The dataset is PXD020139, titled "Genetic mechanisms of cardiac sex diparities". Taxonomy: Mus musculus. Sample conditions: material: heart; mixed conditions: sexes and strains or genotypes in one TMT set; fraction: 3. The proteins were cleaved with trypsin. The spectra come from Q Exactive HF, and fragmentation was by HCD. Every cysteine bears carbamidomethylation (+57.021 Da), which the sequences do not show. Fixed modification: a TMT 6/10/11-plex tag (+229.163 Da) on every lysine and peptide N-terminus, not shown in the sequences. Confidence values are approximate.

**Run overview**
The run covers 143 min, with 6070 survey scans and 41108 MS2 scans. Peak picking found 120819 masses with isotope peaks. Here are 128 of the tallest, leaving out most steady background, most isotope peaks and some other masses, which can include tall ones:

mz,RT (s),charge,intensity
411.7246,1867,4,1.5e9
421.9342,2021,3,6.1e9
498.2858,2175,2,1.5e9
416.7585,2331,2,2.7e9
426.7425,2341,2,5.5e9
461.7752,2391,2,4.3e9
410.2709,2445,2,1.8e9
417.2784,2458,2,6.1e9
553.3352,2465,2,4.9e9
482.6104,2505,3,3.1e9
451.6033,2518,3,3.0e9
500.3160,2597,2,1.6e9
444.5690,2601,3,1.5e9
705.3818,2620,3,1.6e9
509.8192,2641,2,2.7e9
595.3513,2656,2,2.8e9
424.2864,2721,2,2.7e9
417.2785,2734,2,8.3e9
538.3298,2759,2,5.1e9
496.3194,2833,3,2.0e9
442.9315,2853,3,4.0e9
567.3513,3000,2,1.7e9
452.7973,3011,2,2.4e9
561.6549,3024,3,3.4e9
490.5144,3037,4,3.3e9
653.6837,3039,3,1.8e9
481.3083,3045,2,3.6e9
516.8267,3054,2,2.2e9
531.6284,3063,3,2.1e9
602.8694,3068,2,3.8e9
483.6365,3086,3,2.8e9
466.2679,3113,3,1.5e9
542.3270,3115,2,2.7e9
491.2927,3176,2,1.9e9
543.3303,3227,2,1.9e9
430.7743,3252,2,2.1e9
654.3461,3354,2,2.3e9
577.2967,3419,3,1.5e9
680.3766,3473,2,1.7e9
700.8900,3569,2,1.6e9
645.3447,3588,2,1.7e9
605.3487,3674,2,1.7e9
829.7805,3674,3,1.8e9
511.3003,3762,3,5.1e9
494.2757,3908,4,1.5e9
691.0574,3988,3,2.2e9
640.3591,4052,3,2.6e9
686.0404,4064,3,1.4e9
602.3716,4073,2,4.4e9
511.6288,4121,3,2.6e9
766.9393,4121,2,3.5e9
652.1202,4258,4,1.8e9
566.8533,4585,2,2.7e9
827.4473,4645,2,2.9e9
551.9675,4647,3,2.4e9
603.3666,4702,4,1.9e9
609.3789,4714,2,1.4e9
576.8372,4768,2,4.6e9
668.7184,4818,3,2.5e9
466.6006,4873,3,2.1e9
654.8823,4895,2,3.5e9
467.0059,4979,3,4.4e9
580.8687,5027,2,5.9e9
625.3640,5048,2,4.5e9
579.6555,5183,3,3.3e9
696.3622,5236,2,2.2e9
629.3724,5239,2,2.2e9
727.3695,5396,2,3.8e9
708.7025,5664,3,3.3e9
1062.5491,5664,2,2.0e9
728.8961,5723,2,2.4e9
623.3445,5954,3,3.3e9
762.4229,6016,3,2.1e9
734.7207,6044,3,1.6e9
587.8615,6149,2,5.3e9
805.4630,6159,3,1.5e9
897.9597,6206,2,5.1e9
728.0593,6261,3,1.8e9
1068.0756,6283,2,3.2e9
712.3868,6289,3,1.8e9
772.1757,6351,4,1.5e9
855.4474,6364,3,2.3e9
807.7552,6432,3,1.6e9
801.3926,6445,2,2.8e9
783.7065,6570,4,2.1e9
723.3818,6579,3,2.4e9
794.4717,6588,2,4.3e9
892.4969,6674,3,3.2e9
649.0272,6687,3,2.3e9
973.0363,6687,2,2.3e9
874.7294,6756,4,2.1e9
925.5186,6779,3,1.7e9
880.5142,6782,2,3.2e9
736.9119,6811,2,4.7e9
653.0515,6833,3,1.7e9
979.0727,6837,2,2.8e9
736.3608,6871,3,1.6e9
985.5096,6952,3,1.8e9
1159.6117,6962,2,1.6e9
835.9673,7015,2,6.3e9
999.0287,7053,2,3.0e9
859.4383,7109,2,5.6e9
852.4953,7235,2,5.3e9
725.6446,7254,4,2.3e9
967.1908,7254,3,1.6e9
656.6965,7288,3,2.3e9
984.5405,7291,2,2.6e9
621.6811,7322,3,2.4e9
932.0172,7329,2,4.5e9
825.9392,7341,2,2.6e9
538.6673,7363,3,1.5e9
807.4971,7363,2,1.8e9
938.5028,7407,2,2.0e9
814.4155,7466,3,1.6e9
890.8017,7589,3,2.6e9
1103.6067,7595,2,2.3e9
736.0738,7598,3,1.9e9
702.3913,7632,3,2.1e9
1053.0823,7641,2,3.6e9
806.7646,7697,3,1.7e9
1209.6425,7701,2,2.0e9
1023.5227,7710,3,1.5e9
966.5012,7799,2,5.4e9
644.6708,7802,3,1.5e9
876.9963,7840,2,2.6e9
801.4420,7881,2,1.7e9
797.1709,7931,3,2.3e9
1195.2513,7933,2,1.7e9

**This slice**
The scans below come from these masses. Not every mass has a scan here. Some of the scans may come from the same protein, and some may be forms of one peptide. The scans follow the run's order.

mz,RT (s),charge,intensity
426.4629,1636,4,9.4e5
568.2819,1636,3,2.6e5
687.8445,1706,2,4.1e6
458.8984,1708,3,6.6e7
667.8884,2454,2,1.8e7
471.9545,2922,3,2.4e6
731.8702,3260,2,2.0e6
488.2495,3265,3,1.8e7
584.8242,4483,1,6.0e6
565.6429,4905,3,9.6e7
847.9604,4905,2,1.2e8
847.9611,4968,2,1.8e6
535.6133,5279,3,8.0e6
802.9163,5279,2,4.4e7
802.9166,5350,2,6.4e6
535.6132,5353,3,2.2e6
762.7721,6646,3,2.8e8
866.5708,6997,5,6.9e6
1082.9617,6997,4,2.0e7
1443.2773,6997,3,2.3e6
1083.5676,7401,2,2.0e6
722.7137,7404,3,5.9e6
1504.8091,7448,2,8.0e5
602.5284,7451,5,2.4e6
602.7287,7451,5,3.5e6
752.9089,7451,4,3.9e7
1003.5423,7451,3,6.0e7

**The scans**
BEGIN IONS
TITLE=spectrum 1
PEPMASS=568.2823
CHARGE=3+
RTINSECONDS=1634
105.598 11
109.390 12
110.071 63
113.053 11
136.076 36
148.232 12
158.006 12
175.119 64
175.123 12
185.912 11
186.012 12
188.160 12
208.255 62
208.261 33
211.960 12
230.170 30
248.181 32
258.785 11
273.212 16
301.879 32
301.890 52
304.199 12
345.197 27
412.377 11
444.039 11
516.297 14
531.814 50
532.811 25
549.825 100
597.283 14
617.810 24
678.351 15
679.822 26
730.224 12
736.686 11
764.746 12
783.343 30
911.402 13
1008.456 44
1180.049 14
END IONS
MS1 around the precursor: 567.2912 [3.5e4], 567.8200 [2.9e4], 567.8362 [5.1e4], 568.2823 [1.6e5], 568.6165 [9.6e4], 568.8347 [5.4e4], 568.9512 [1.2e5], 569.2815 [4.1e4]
Best match: DGRHPQGEQMYR 0.95
Protein: Plectin (Plec, Q9QXS1)
Identified fragments:
- immonium H, 110.071
- immonium Y, 136.076
- y1, 175.119
- cleaved tag, 230.170
- b1, 345.197
- y4, 597.283
- b9 2+, 617.810
- b4-NH3, 678.351
- y11 2+, 679.822
- y6, 783.343
- y7, 911.402
- y8, 1008.456

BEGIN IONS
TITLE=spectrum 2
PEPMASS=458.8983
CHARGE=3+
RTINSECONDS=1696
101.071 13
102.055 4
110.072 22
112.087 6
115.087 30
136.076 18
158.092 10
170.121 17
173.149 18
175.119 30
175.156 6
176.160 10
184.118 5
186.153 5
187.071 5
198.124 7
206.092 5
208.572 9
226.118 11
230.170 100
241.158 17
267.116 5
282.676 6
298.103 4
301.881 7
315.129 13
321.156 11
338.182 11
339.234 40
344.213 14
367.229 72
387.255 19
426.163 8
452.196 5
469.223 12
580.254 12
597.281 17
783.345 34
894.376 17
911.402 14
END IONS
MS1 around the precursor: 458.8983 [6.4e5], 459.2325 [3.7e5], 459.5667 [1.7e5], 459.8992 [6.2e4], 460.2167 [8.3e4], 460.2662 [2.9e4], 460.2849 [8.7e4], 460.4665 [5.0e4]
Compared with scan 1, the neutral mass is about 328.15 Da lighter. Shared peaks include that scan's y1, y4, y6 and y7.
Best match: HPQGEQMYR 0.99
Protein: Plectin (Plec, Q9QXS1)
Identified fragments:
- immonium Q, 101.071
- immonium E, 102.055
- immonium H, 110.072
- immonium R-NH3, 112.087
- immonium Y, 136.076
- y1-NH3, 158.092
- y1, 175.119
- b1 2+, 184.118
- internal GE, 187.071
- internal PQ-CO, 198.124
- internal PQ, 226.118
- cleaved tag, 230.170
- internal QGE, 315.129
- y2-NH3, 321.156
- y2, 338.182
- a1, 339.234
- b1, 367.229
- y3-NH3, 452.196
- y3, 469.223
- y4-NH3, 580.254
- y4, 597.281
- y6, 783.345
- y7-NH3, 894.376
- y7, 911.402

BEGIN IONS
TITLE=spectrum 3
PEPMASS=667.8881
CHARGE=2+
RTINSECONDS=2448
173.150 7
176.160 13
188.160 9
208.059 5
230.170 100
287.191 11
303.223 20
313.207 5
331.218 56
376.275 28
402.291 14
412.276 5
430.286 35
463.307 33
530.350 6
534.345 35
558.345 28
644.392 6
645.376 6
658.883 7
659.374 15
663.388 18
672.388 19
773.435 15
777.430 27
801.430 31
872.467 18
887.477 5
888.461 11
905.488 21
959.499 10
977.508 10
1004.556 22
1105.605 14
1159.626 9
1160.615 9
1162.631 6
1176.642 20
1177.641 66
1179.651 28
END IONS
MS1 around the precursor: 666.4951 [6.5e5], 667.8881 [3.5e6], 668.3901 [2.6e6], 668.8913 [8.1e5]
Best match: TVQNEASK 0.99
Protein: Fibrinogen beta chain (Fgb, Q8K0E8)
Identified fragments:
- cleaved tag, 230.170
- a1, 303.223
- b1, 331.218
- y1, 376.275
- a2, 402.291
- b2-H2O, 412.276
- b2, 430.286
- y2, 463.307
- a3, 530.350
- y3, 534.345
- b3, 558.345
- a4, 644.392
- y4-H2O, 645.376
- precursor-H2O 2+, 658.883
- precursor-NH3 2+, 659.374
- y4, 663.388
- b4, 672.388
- a5, 773.435
- y5, 777.430
- b5, 801.430
- b6, 872.467
- y6-H2O, 887.477
- y6-NH3, 888.461
- y6, 905.488
- b7, 959.499
- y7, 1004.556

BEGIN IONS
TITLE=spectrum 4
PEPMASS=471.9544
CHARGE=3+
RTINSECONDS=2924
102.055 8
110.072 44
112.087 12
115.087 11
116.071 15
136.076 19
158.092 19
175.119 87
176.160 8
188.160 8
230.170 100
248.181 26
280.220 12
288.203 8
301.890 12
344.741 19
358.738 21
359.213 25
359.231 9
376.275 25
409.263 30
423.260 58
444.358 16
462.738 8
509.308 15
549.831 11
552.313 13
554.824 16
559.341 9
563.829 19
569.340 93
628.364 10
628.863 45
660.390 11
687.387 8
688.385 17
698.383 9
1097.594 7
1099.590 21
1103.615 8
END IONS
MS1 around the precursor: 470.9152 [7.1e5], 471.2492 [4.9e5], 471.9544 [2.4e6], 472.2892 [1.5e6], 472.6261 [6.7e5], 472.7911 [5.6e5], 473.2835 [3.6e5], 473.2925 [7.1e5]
Best match: KEEPPSLR 0.95
Protein: Fibrinogen beta chain (Fgb, Q8K0E8)
Identified fragments:
- immonium E, 102.055
- immonium R-NH3, 112.087
- y1-NH3, 158.092
- y1, 175.119
- cleaved tag, 230.170
- y2, 288.203
- b2 2+, 358.738
- b3 2+, 423.260
- y5-NH3, 552.313
- b6-H2O 2+, 554.824
- b6 2+, 563.829
- y5, 569.340
- y6, 698.383

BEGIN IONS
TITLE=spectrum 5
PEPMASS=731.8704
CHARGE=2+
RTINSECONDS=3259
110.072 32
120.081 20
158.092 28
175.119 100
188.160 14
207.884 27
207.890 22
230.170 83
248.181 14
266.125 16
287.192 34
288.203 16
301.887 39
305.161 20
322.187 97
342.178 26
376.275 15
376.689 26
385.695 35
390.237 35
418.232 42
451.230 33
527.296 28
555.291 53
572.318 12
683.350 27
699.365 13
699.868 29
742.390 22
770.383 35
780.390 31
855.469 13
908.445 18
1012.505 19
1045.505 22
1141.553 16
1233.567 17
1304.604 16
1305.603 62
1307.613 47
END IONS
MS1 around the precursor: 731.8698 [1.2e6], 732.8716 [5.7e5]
Best match: GMHQSIEEFR 0.99
Protein: Plectin (Plec, Q9QXS1)
Identified fragments:
- immonium H, 110.072
- immonium F, 120.081
- y1-NH3, 158.092
- y1, 175.119
- cleaved tag, 230.170
- internal HQ, 266.125
- b1, 287.192
- y2-NH3, 305.161
- y2, 322.187
- b5-H2O 2+, 376.689
- b5 2+, 385.695
- a2, 390.237
- b2, 418.232
- y3, 451.230
- a3, 527.296
- b3, 555.291
- b4, 683.350
- a5, 742.390
- b5, 770.383
- y6, 780.390
- y7, 908.445
- b7, 1012.505
- y8, 1045.505
- b8, 1141.553

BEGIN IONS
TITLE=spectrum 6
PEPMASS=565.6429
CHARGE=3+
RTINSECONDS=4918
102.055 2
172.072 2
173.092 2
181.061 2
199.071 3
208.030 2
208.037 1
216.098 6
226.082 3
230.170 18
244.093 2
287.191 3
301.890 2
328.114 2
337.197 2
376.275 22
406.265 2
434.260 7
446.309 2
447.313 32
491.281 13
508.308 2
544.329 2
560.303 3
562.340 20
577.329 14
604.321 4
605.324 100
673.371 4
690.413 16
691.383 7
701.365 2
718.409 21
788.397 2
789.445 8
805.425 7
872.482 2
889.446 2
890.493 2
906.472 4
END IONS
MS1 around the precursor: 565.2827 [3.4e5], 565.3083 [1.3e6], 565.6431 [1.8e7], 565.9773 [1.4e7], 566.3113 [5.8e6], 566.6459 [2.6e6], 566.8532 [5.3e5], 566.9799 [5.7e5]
Best match: GFGNIATNEDAK 0.99
Protein: Fibrinogen beta chain (Fgb, Q8K0E8)
Identified fragments:
- immonium E, 102.055
- internal GN, 172.072
- internal AT, 173.092
- internal TN, 216.098
- internal NE-H2O, 226.082
- cleaved tag, 230.170
- internal NE, 244.093
- b1, 287.191
- y1, 376.275
- a2, 406.265
- b2, 434.260
- y2, 447.313
- b3, 491.281
- y3-H2O, 544.329
- y3, 562.340
- a4, 577.329
- b4, 605.324
- y4-H2O, 673.371
- a5, 690.413
- y4, 691.383
- b5, 718.409
- y5-NH3, 788.397
- b6, 789.445
- y5, 805.425
- b7-H2O, 872.482
- y6-NH3, 889.446
- b7, 890.493
- y6, 906.472

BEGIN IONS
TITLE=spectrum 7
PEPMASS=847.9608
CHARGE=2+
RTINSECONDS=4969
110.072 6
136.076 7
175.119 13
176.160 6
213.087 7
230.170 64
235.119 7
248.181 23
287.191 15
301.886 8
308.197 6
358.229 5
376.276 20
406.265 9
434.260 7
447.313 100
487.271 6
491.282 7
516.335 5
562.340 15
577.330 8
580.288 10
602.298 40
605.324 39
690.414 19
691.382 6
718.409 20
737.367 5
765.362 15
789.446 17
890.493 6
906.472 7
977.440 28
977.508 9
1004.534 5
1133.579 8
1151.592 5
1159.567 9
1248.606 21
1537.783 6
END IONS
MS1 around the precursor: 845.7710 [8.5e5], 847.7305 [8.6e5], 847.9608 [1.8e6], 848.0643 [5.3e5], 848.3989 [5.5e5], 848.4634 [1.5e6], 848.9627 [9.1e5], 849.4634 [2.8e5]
Same neutral mass as scan 6, at another charge. Recurring here: scan 6's b5, b6, b7, y1, y2, y3, y4 and y6.
Best match: GFGNIATNEDAK 0.99
Protein: Fibrinogen beta chain (Fgb, Q8K0E8)
Identified fragments:
- cleaved tag, 230.170
- b1, 287.191
- y1, 376.276
- a2, 406.265
- b2, 434.260
- y2, 447.313
- b3, 491.282
- y3, 562.340
- a4, 577.330
- b4, 605.324
- a5, 690.414
- y4, 691.382
- b5, 718.409
- b6, 789.446
- b7, 890.493
- y6, 906.472
- y7, 977.508
- b8, 1004.534
- b9, 1133.579
- b10, 1248.606

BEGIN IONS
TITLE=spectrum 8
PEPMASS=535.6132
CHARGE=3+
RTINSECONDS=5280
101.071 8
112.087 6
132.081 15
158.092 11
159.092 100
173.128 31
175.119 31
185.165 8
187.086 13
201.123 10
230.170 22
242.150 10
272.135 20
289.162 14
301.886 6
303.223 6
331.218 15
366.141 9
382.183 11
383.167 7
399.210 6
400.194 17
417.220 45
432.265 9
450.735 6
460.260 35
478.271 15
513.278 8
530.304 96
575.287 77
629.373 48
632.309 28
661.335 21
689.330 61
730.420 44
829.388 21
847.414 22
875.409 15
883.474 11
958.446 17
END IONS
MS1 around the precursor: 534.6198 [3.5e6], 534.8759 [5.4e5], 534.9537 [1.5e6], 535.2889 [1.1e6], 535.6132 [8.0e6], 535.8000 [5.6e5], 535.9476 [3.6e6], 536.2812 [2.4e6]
Best match: TEN[Deamidated]GGWTVIQNR 0.99
Protein: Fibrinogen beta chain (Fgb, Q8K0E8)
Identified fragments:
- immonium Q, 101.071
- immonium R-NH3, 112.087
- y1-NH3, 158.092
- immonium W, 159.092
- internal TV-CO, 173.128
- y1, 175.119
- internal TV, 201.123
- cleaved tag, 230.170
- internal IQ, 242.150
- y2-NH3, 272.135
- y2, 289.162
- a1, 303.223
- b1, 331.218
- y3-H2O, 399.210
- y3-NH3, 400.194
- y3, 417.220
- a2, 432.265
- b2, 460.260
- y4-NH3, 513.278
- y4, 530.304
- b3, 575.287
- y5, 629.373
- b4, 632.309
- a5, 661.335
- b5, 689.330
- y6, 730.420
- a6, 847.414
- b6, 875.409
- b7-H2O, 958.446

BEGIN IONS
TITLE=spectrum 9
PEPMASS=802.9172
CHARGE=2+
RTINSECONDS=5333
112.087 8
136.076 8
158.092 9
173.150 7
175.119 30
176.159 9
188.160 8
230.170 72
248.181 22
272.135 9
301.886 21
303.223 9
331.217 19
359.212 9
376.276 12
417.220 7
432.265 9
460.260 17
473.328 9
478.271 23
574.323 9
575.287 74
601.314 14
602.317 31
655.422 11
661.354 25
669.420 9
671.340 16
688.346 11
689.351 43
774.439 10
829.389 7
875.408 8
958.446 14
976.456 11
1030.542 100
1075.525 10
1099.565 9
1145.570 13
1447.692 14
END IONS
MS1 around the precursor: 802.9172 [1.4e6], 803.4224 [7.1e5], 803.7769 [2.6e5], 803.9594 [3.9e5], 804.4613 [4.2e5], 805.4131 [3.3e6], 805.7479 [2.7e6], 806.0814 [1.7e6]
The same neutral mass as scan 8, in a different charge state. Shared peaks include that scan's b1, b2, b3, b6, y1 and y3.
Best match: TEN[Deamidated]GGWTVIQNR 0.99
Protein: Fibrinogen beta chain (Fgb, Q8K0E8)
Identified fragments:
- immonium R-NH3, 112.087
- y1-NH3, 158.092
- y1, 175.119
- cleaved tag, 230.170
- y2-NH3, 272.135
- a1, 303.223
- b1, 331.217
- y3, 417.220
- a2, 432.265
- b2, 460.260
- b3, 575.287
- b6, 875.408
- b7-H2O, 958.446
- b7, 976.456
- y9, 1030.542
- b8, 1075.525
- y10, 1145.570

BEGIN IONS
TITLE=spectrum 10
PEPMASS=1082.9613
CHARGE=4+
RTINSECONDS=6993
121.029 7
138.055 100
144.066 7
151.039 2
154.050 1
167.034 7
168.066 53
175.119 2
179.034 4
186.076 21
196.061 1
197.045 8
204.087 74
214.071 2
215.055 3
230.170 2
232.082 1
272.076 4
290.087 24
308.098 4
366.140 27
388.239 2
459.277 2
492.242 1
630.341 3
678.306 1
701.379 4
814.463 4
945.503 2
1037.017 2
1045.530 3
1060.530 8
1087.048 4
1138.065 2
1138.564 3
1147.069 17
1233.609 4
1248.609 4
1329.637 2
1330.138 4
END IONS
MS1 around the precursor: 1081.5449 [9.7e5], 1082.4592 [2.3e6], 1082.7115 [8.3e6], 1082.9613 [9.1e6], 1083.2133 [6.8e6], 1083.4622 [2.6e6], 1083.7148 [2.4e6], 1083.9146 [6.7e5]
Best match: GTAGNALMDGASQLVGEN[Glycan:HexNAc4Hex5NeuGc2]R with an M+2 precursor 0.90
Protein: Fibrinogen beta chain (Fgb, Q8K0E8)
Identified fragments:
- oxonium HexNAc fragment, 138.055
- oxonium HexNAc fragment, 144.066
- oxonium HexNAc-2H2O, 168.066
- y1, 175.119
- oxonium HexNAc-H2O, 186.076
- oxonium HexNAc, 204.087
- cleaved tag, 230.170
- oxonium NeuGc-H2O, 290.087
- oxonium NeuGc, 308.098
- oxonium HexHexNAc, 366.140
- b2, 388.239
- b3, 459.277
- b5, 630.341
- b6, 701.379
- b7, 814.463
- b8, 945.503
- Y0 2+, 1045.530
- b9, 1060.530
- Y1 2+, 1147.069
- Y2 2+, 1248.609
- Y3 2+, 1329.637
- Y3 2+ isotope, 1330.138

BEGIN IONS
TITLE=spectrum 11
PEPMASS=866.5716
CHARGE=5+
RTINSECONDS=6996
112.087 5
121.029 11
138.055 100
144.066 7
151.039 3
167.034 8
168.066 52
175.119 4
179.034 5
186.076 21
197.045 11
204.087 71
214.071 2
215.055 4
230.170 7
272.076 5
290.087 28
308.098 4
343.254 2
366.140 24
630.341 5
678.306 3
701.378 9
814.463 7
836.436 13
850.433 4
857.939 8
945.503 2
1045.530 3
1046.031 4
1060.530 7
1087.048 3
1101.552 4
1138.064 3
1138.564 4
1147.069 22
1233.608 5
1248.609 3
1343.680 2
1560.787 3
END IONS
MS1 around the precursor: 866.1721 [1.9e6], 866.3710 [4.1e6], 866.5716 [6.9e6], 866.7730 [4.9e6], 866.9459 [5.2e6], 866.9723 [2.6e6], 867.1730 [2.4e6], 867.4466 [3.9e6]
Best match: GTAGNALMDGASQLVGEN[Glycan:HexNAc4Hex5NeuGc2]R with an M+2 precursor 0.90
Protein: Fibrinogen beta chain (Fgb, Q8K0E8)
Identified fragments:
- immonium R-NH3, 112.087
- oxonium HexNAc fragment, 138.055
- oxonium HexNAc fragment, 144.066
- oxonium HexNAc-2H2O, 168.066
- y1, 175.119
- oxonium HexNAc-H2O, 186.076
- oxonium HexNAc, 204.087
- cleaved tag, 230.170
- oxonium NeuGc-H2O, 290.087
- oxonium NeuGc, 308.098
- oxonium HexHexNAc, 366.140
- b5, 630.341
- b6, 701.378
- b7, 814.463
- b8, 945.503
- Y0 2+, 1045.530
- Y0 2+ isotope, 1046.031
- b9, 1060.530
- Y1 2+, 1147.069
- Y2 2+, 1248.609

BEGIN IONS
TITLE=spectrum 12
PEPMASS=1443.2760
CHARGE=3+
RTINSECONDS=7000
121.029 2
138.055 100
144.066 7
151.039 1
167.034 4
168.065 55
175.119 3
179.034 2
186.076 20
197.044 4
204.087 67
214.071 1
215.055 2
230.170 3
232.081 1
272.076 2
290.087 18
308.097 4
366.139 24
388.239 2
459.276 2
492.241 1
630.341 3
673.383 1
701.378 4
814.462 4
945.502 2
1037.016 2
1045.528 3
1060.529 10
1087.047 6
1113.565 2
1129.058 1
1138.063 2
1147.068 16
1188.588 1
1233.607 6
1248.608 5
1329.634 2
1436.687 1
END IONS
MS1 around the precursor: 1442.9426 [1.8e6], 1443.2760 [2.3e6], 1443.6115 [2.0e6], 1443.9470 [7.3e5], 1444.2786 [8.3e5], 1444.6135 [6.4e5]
Best match: GTAGNALMDGASQLVGEN[Glycan:HexNAc4Hex5NeuGc2]R with an M+1 precursor 0.90
Protein: Fibrinogen beta chain (Fgb, Q8K0E8)
Identified fragments:
- oxonium HexNAc fragment, 138.055
- oxonium HexNAc fragment, 144.066
- oxonium HexNAc-2H2O, 168.065
- y1, 175.119
- oxonium HexNAc-H2O, 186.076
- oxonium HexNAc, 204.087
- cleaved tag, 230.170
- oxonium NeuGc-H2O, 290.087
- oxonium NeuGc, 308.097
- oxonium HexHexNAc, 366.139
- b2, 388.239
- b3, 459.276
- b5, 630.341
- a6, 673.383
- b6, 701.378
- b7, 814.462
- b8, 945.502
- Y0 2+, 1045.528
- b9, 1060.529
- Y1 2+, 1147.068
- b11, 1188.588
- Y2 2+, 1248.608
- Y3 2+, 1329.634

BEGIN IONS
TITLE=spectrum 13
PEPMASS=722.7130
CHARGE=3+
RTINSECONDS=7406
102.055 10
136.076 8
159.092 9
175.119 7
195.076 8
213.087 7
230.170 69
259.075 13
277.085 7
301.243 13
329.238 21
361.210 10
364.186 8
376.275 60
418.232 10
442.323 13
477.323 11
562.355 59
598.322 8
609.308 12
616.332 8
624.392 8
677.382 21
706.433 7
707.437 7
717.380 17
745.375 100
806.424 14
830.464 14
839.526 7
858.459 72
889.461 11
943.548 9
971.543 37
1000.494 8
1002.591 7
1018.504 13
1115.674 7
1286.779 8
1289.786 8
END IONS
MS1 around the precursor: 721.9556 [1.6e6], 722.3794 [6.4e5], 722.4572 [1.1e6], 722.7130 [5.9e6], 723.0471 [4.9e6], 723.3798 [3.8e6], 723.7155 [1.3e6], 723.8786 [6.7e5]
Best match: MGPTELLIEM[Oxidation]EDWK 0.99
Protein: Fibrinogen beta chain (Fgb, Q8K0E8)
Identified fragments:
- immonium E, 102.055
- immonium W, 159.092
- cleaved tag, 230.170
- internal EM[Oxidation]-H2O, 259.075
- internal EM[Oxidation], 277.085
- b1, 361.210
- y1, 376.275
- b2, 418.232
- y2, 562.355
- b4-H2O, 598.322
- b4, 616.332
- y3, 677.382
- a5, 717.380
- b5, 745.375
- y4, 806.424
- a6, 830.464
- b6, 858.459
- y5-CH4SO, 889.461
- a7, 943.548
- b7, 971.543
- y6-CH4SO, 1018.504

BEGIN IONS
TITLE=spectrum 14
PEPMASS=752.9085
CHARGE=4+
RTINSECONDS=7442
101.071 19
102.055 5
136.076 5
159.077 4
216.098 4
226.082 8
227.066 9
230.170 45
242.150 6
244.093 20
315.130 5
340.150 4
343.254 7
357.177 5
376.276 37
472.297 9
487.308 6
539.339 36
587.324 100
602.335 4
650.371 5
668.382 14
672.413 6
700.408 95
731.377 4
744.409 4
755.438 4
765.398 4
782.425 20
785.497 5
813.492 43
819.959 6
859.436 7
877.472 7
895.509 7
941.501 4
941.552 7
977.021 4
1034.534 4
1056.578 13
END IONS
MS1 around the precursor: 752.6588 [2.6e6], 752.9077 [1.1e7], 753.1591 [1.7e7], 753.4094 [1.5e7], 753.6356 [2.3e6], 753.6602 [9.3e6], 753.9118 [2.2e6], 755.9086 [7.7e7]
Best match: LEDLLQDAQDEKEQLNEYK 0.99
Protein: Plectin (Plec, Q9QXS1)
Identified fragments:
- immonium Q, 101.071
- immonium E, 102.055
- immonium Y, 136.076
- internal QD-CO, 216.098
- cleaved tag, 230.170
- internal LQ, 242.150
- internal QD, 244.093
- internal QDA, 315.130
- b1, 343.254
- internal LQD, 357.177
- y1, 376.276
- b2, 472.297
- internal EK, 487.308
- y2, 539.339
- b3, 587.324
- internal DEK, 602.335
- y3-H2O, 650.371
- y3, 668.382
- a4, 672.413
- b4, 700.408
- internal DEKE, 731.377
- internal EKEQ, 744.409
- y8 2+, 755.438
- y4-NH3, 765.398
- y4, 782.425
- a5, 785.497
- b5, 813.492
- y9 2+, 819.959
- y10 2+, 877.472
- y5, 895.509
- y11 2+, 941.501
- b6, 941.552
- y12 2+, 977.021
- y13 2+, 1034.534
- b7, 1056.578

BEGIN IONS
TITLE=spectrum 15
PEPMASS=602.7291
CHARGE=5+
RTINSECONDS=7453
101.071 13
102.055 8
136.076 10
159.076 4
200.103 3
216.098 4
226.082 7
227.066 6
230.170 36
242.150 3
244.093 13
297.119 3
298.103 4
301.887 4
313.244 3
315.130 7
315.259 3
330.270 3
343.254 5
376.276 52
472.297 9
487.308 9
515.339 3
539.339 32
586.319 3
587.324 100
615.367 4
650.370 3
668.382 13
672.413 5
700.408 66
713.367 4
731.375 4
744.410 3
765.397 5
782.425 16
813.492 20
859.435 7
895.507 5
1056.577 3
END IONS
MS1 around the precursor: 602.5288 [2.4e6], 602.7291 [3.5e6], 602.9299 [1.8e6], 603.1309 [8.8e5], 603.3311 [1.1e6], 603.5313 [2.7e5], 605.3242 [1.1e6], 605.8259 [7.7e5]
Best match: LEDLLQDAQDEKEQLNEYK with an M+1 precursor 0.99
Protein: Plectin (Plec, Q9QXS1)
Identified fragments:
- immonium Q, 101.071
- immonium E, 102.055
- immonium Y, 136.076
- internal AQ, 200.103
- internal QD-CO, 216.098
- cleaved tag, 230.170
- internal LQ, 242.150
- internal QD, 244.093
- internal QDA, 315.130
- a1, 315.259
- b1, 343.254
- y1, 376.276
- b2, 472.297
- internal EK, 487.308
- y2, 539.339
- b3, 587.324
- internal KEQ, 615.367
- y3-H2O, 650.370
- y3, 668.382
- a4, 672.413
- b4, 700.408
- internal DEKE, 731.375
- internal EKEQ, 744.410
- y4-NH3, 765.397
- y4, 782.425
- b5, 813.492
- y5, 895.507
- b7, 1056.577

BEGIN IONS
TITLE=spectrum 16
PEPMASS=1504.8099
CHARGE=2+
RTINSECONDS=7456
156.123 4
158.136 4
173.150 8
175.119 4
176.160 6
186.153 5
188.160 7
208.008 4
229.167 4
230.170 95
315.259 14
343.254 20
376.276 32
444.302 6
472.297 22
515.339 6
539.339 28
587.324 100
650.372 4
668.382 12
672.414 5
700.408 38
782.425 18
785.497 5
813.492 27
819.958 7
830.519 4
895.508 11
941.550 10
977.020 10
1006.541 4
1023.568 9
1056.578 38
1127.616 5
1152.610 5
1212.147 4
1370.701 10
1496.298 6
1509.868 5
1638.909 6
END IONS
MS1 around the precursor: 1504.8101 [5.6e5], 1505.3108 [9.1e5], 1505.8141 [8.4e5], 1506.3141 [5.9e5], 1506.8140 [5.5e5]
The same neutral mass as scan 14, in a different charge state and at about the same time. Shared peaks include scan 14's b7, y1, y2, y3, y4, y5, y9 2+ and y12 2+.
Best match: LEDLLQDAQDEKEQLNEYK 0.99
Protein: Plectin (Plec, Q9QXS1)
Identified fragments:
- cleaved tag, 230.170
- a1, 315.259
- b1, 343.254
- y1, 376.276
- a2, 444.302
- b2, 472.297
- y2, 539.339
- b3, 587.324
- y3-H2O, 650.372
- y3, 668.382
- a4, 672.414
- b4, 700.408
- y4, 782.425
- a5, 785.497
- b5, 813.492
- y9 2+, 819.958
- y5, 895.508
- b6, 941.550
- y12 2+, 977.020
- y6-NH3, 1006.541
- y6, 1023.568
- b7, 1056.578
- b8, 1127.616
- y7, 1152.610
- b10, 1370.701
- precursor-NH3 2+, 1496.298
- y8, 1509.868
- y9, 1638.909

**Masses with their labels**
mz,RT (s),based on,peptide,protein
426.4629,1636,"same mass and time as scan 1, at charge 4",DGRHPQGEQMYR,Plec
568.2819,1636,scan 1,DGRHPQGEQMYR,Plec
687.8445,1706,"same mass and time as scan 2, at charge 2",HPQGEQMYR,Plec
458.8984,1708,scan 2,HPQGEQMYR,Plec
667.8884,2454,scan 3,TVQNEASK,Fgb
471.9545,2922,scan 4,KEEPPSLR,Fgb
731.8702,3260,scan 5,GMHQSIEEFR,Plec
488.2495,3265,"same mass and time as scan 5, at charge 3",GMHQSIEEFR,Plec
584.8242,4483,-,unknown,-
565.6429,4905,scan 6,GFGNIATNEDAK,Fgb
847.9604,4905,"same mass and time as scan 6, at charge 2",GFGNIATNEDAK,Fgb
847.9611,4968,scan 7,GFGNIATNEDAK,Fgb
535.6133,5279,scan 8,TEN[Deamidated]GGWTVIQNR,Fgb
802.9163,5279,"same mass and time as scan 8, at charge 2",TEN[Deamidated]GGWTVIQNR,Fgb
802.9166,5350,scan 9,TEN[Deamidated]GGWTVIQNR,Fgb
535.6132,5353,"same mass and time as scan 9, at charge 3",TEN[Deamidated]GGWTVIQNR,Fgb
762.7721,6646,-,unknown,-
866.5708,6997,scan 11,GTAGNALMDGASQLVGEN[Glycan:HexNAc4Hex5NeuGc2]R with an M+2 precursor,Fgb
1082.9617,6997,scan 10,GTAGNALMDGASQLVGEN[Glycan:HexNAc4Hex5NeuGc2]R with an M+2 precursor,Fgb
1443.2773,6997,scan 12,GTAGNALMDGASQLVGEN[Glycan:HexNAc4Hex5NeuGc2]R with an M+1 precursor,Fgb
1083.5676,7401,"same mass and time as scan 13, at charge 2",MGPTELLIEM[Oxidation]EDWK,Fgb
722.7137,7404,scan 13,MGPTELLIEM[Oxidation]EDWK,Fgb
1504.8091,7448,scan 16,LEDLLQDAQDEKEQLNEYK,Plec
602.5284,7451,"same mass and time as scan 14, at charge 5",LEDLLQDAQDEKEQLNEYK,Plec
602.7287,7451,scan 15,LEDLLQDAQDEKEQLNEYK with an M+1 precursor,Plec
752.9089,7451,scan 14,LEDLLQDAQDEKEQLNEYK,Plec
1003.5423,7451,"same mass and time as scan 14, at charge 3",LEDLLQDAQDEKEQLNEYK,Plec

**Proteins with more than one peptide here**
- Scans 1, 2, 5, 14, 15 and 16: 4 peptides of Plectin (Plec, Q9QXS1). These scans cover residues 609-620, 705-714 and 905-923 of its 4691 residues.
- Scans 3, 4, 6, 7, 8, 9, 10, 11, 12 and 13: 6 peptides of Fibrinogen beta chain (Fgb, Q8K0E8). These scans cover residues 43-50, 264-275, 292-303, 325-338, 350-357 and 367-385 of its 481 residues.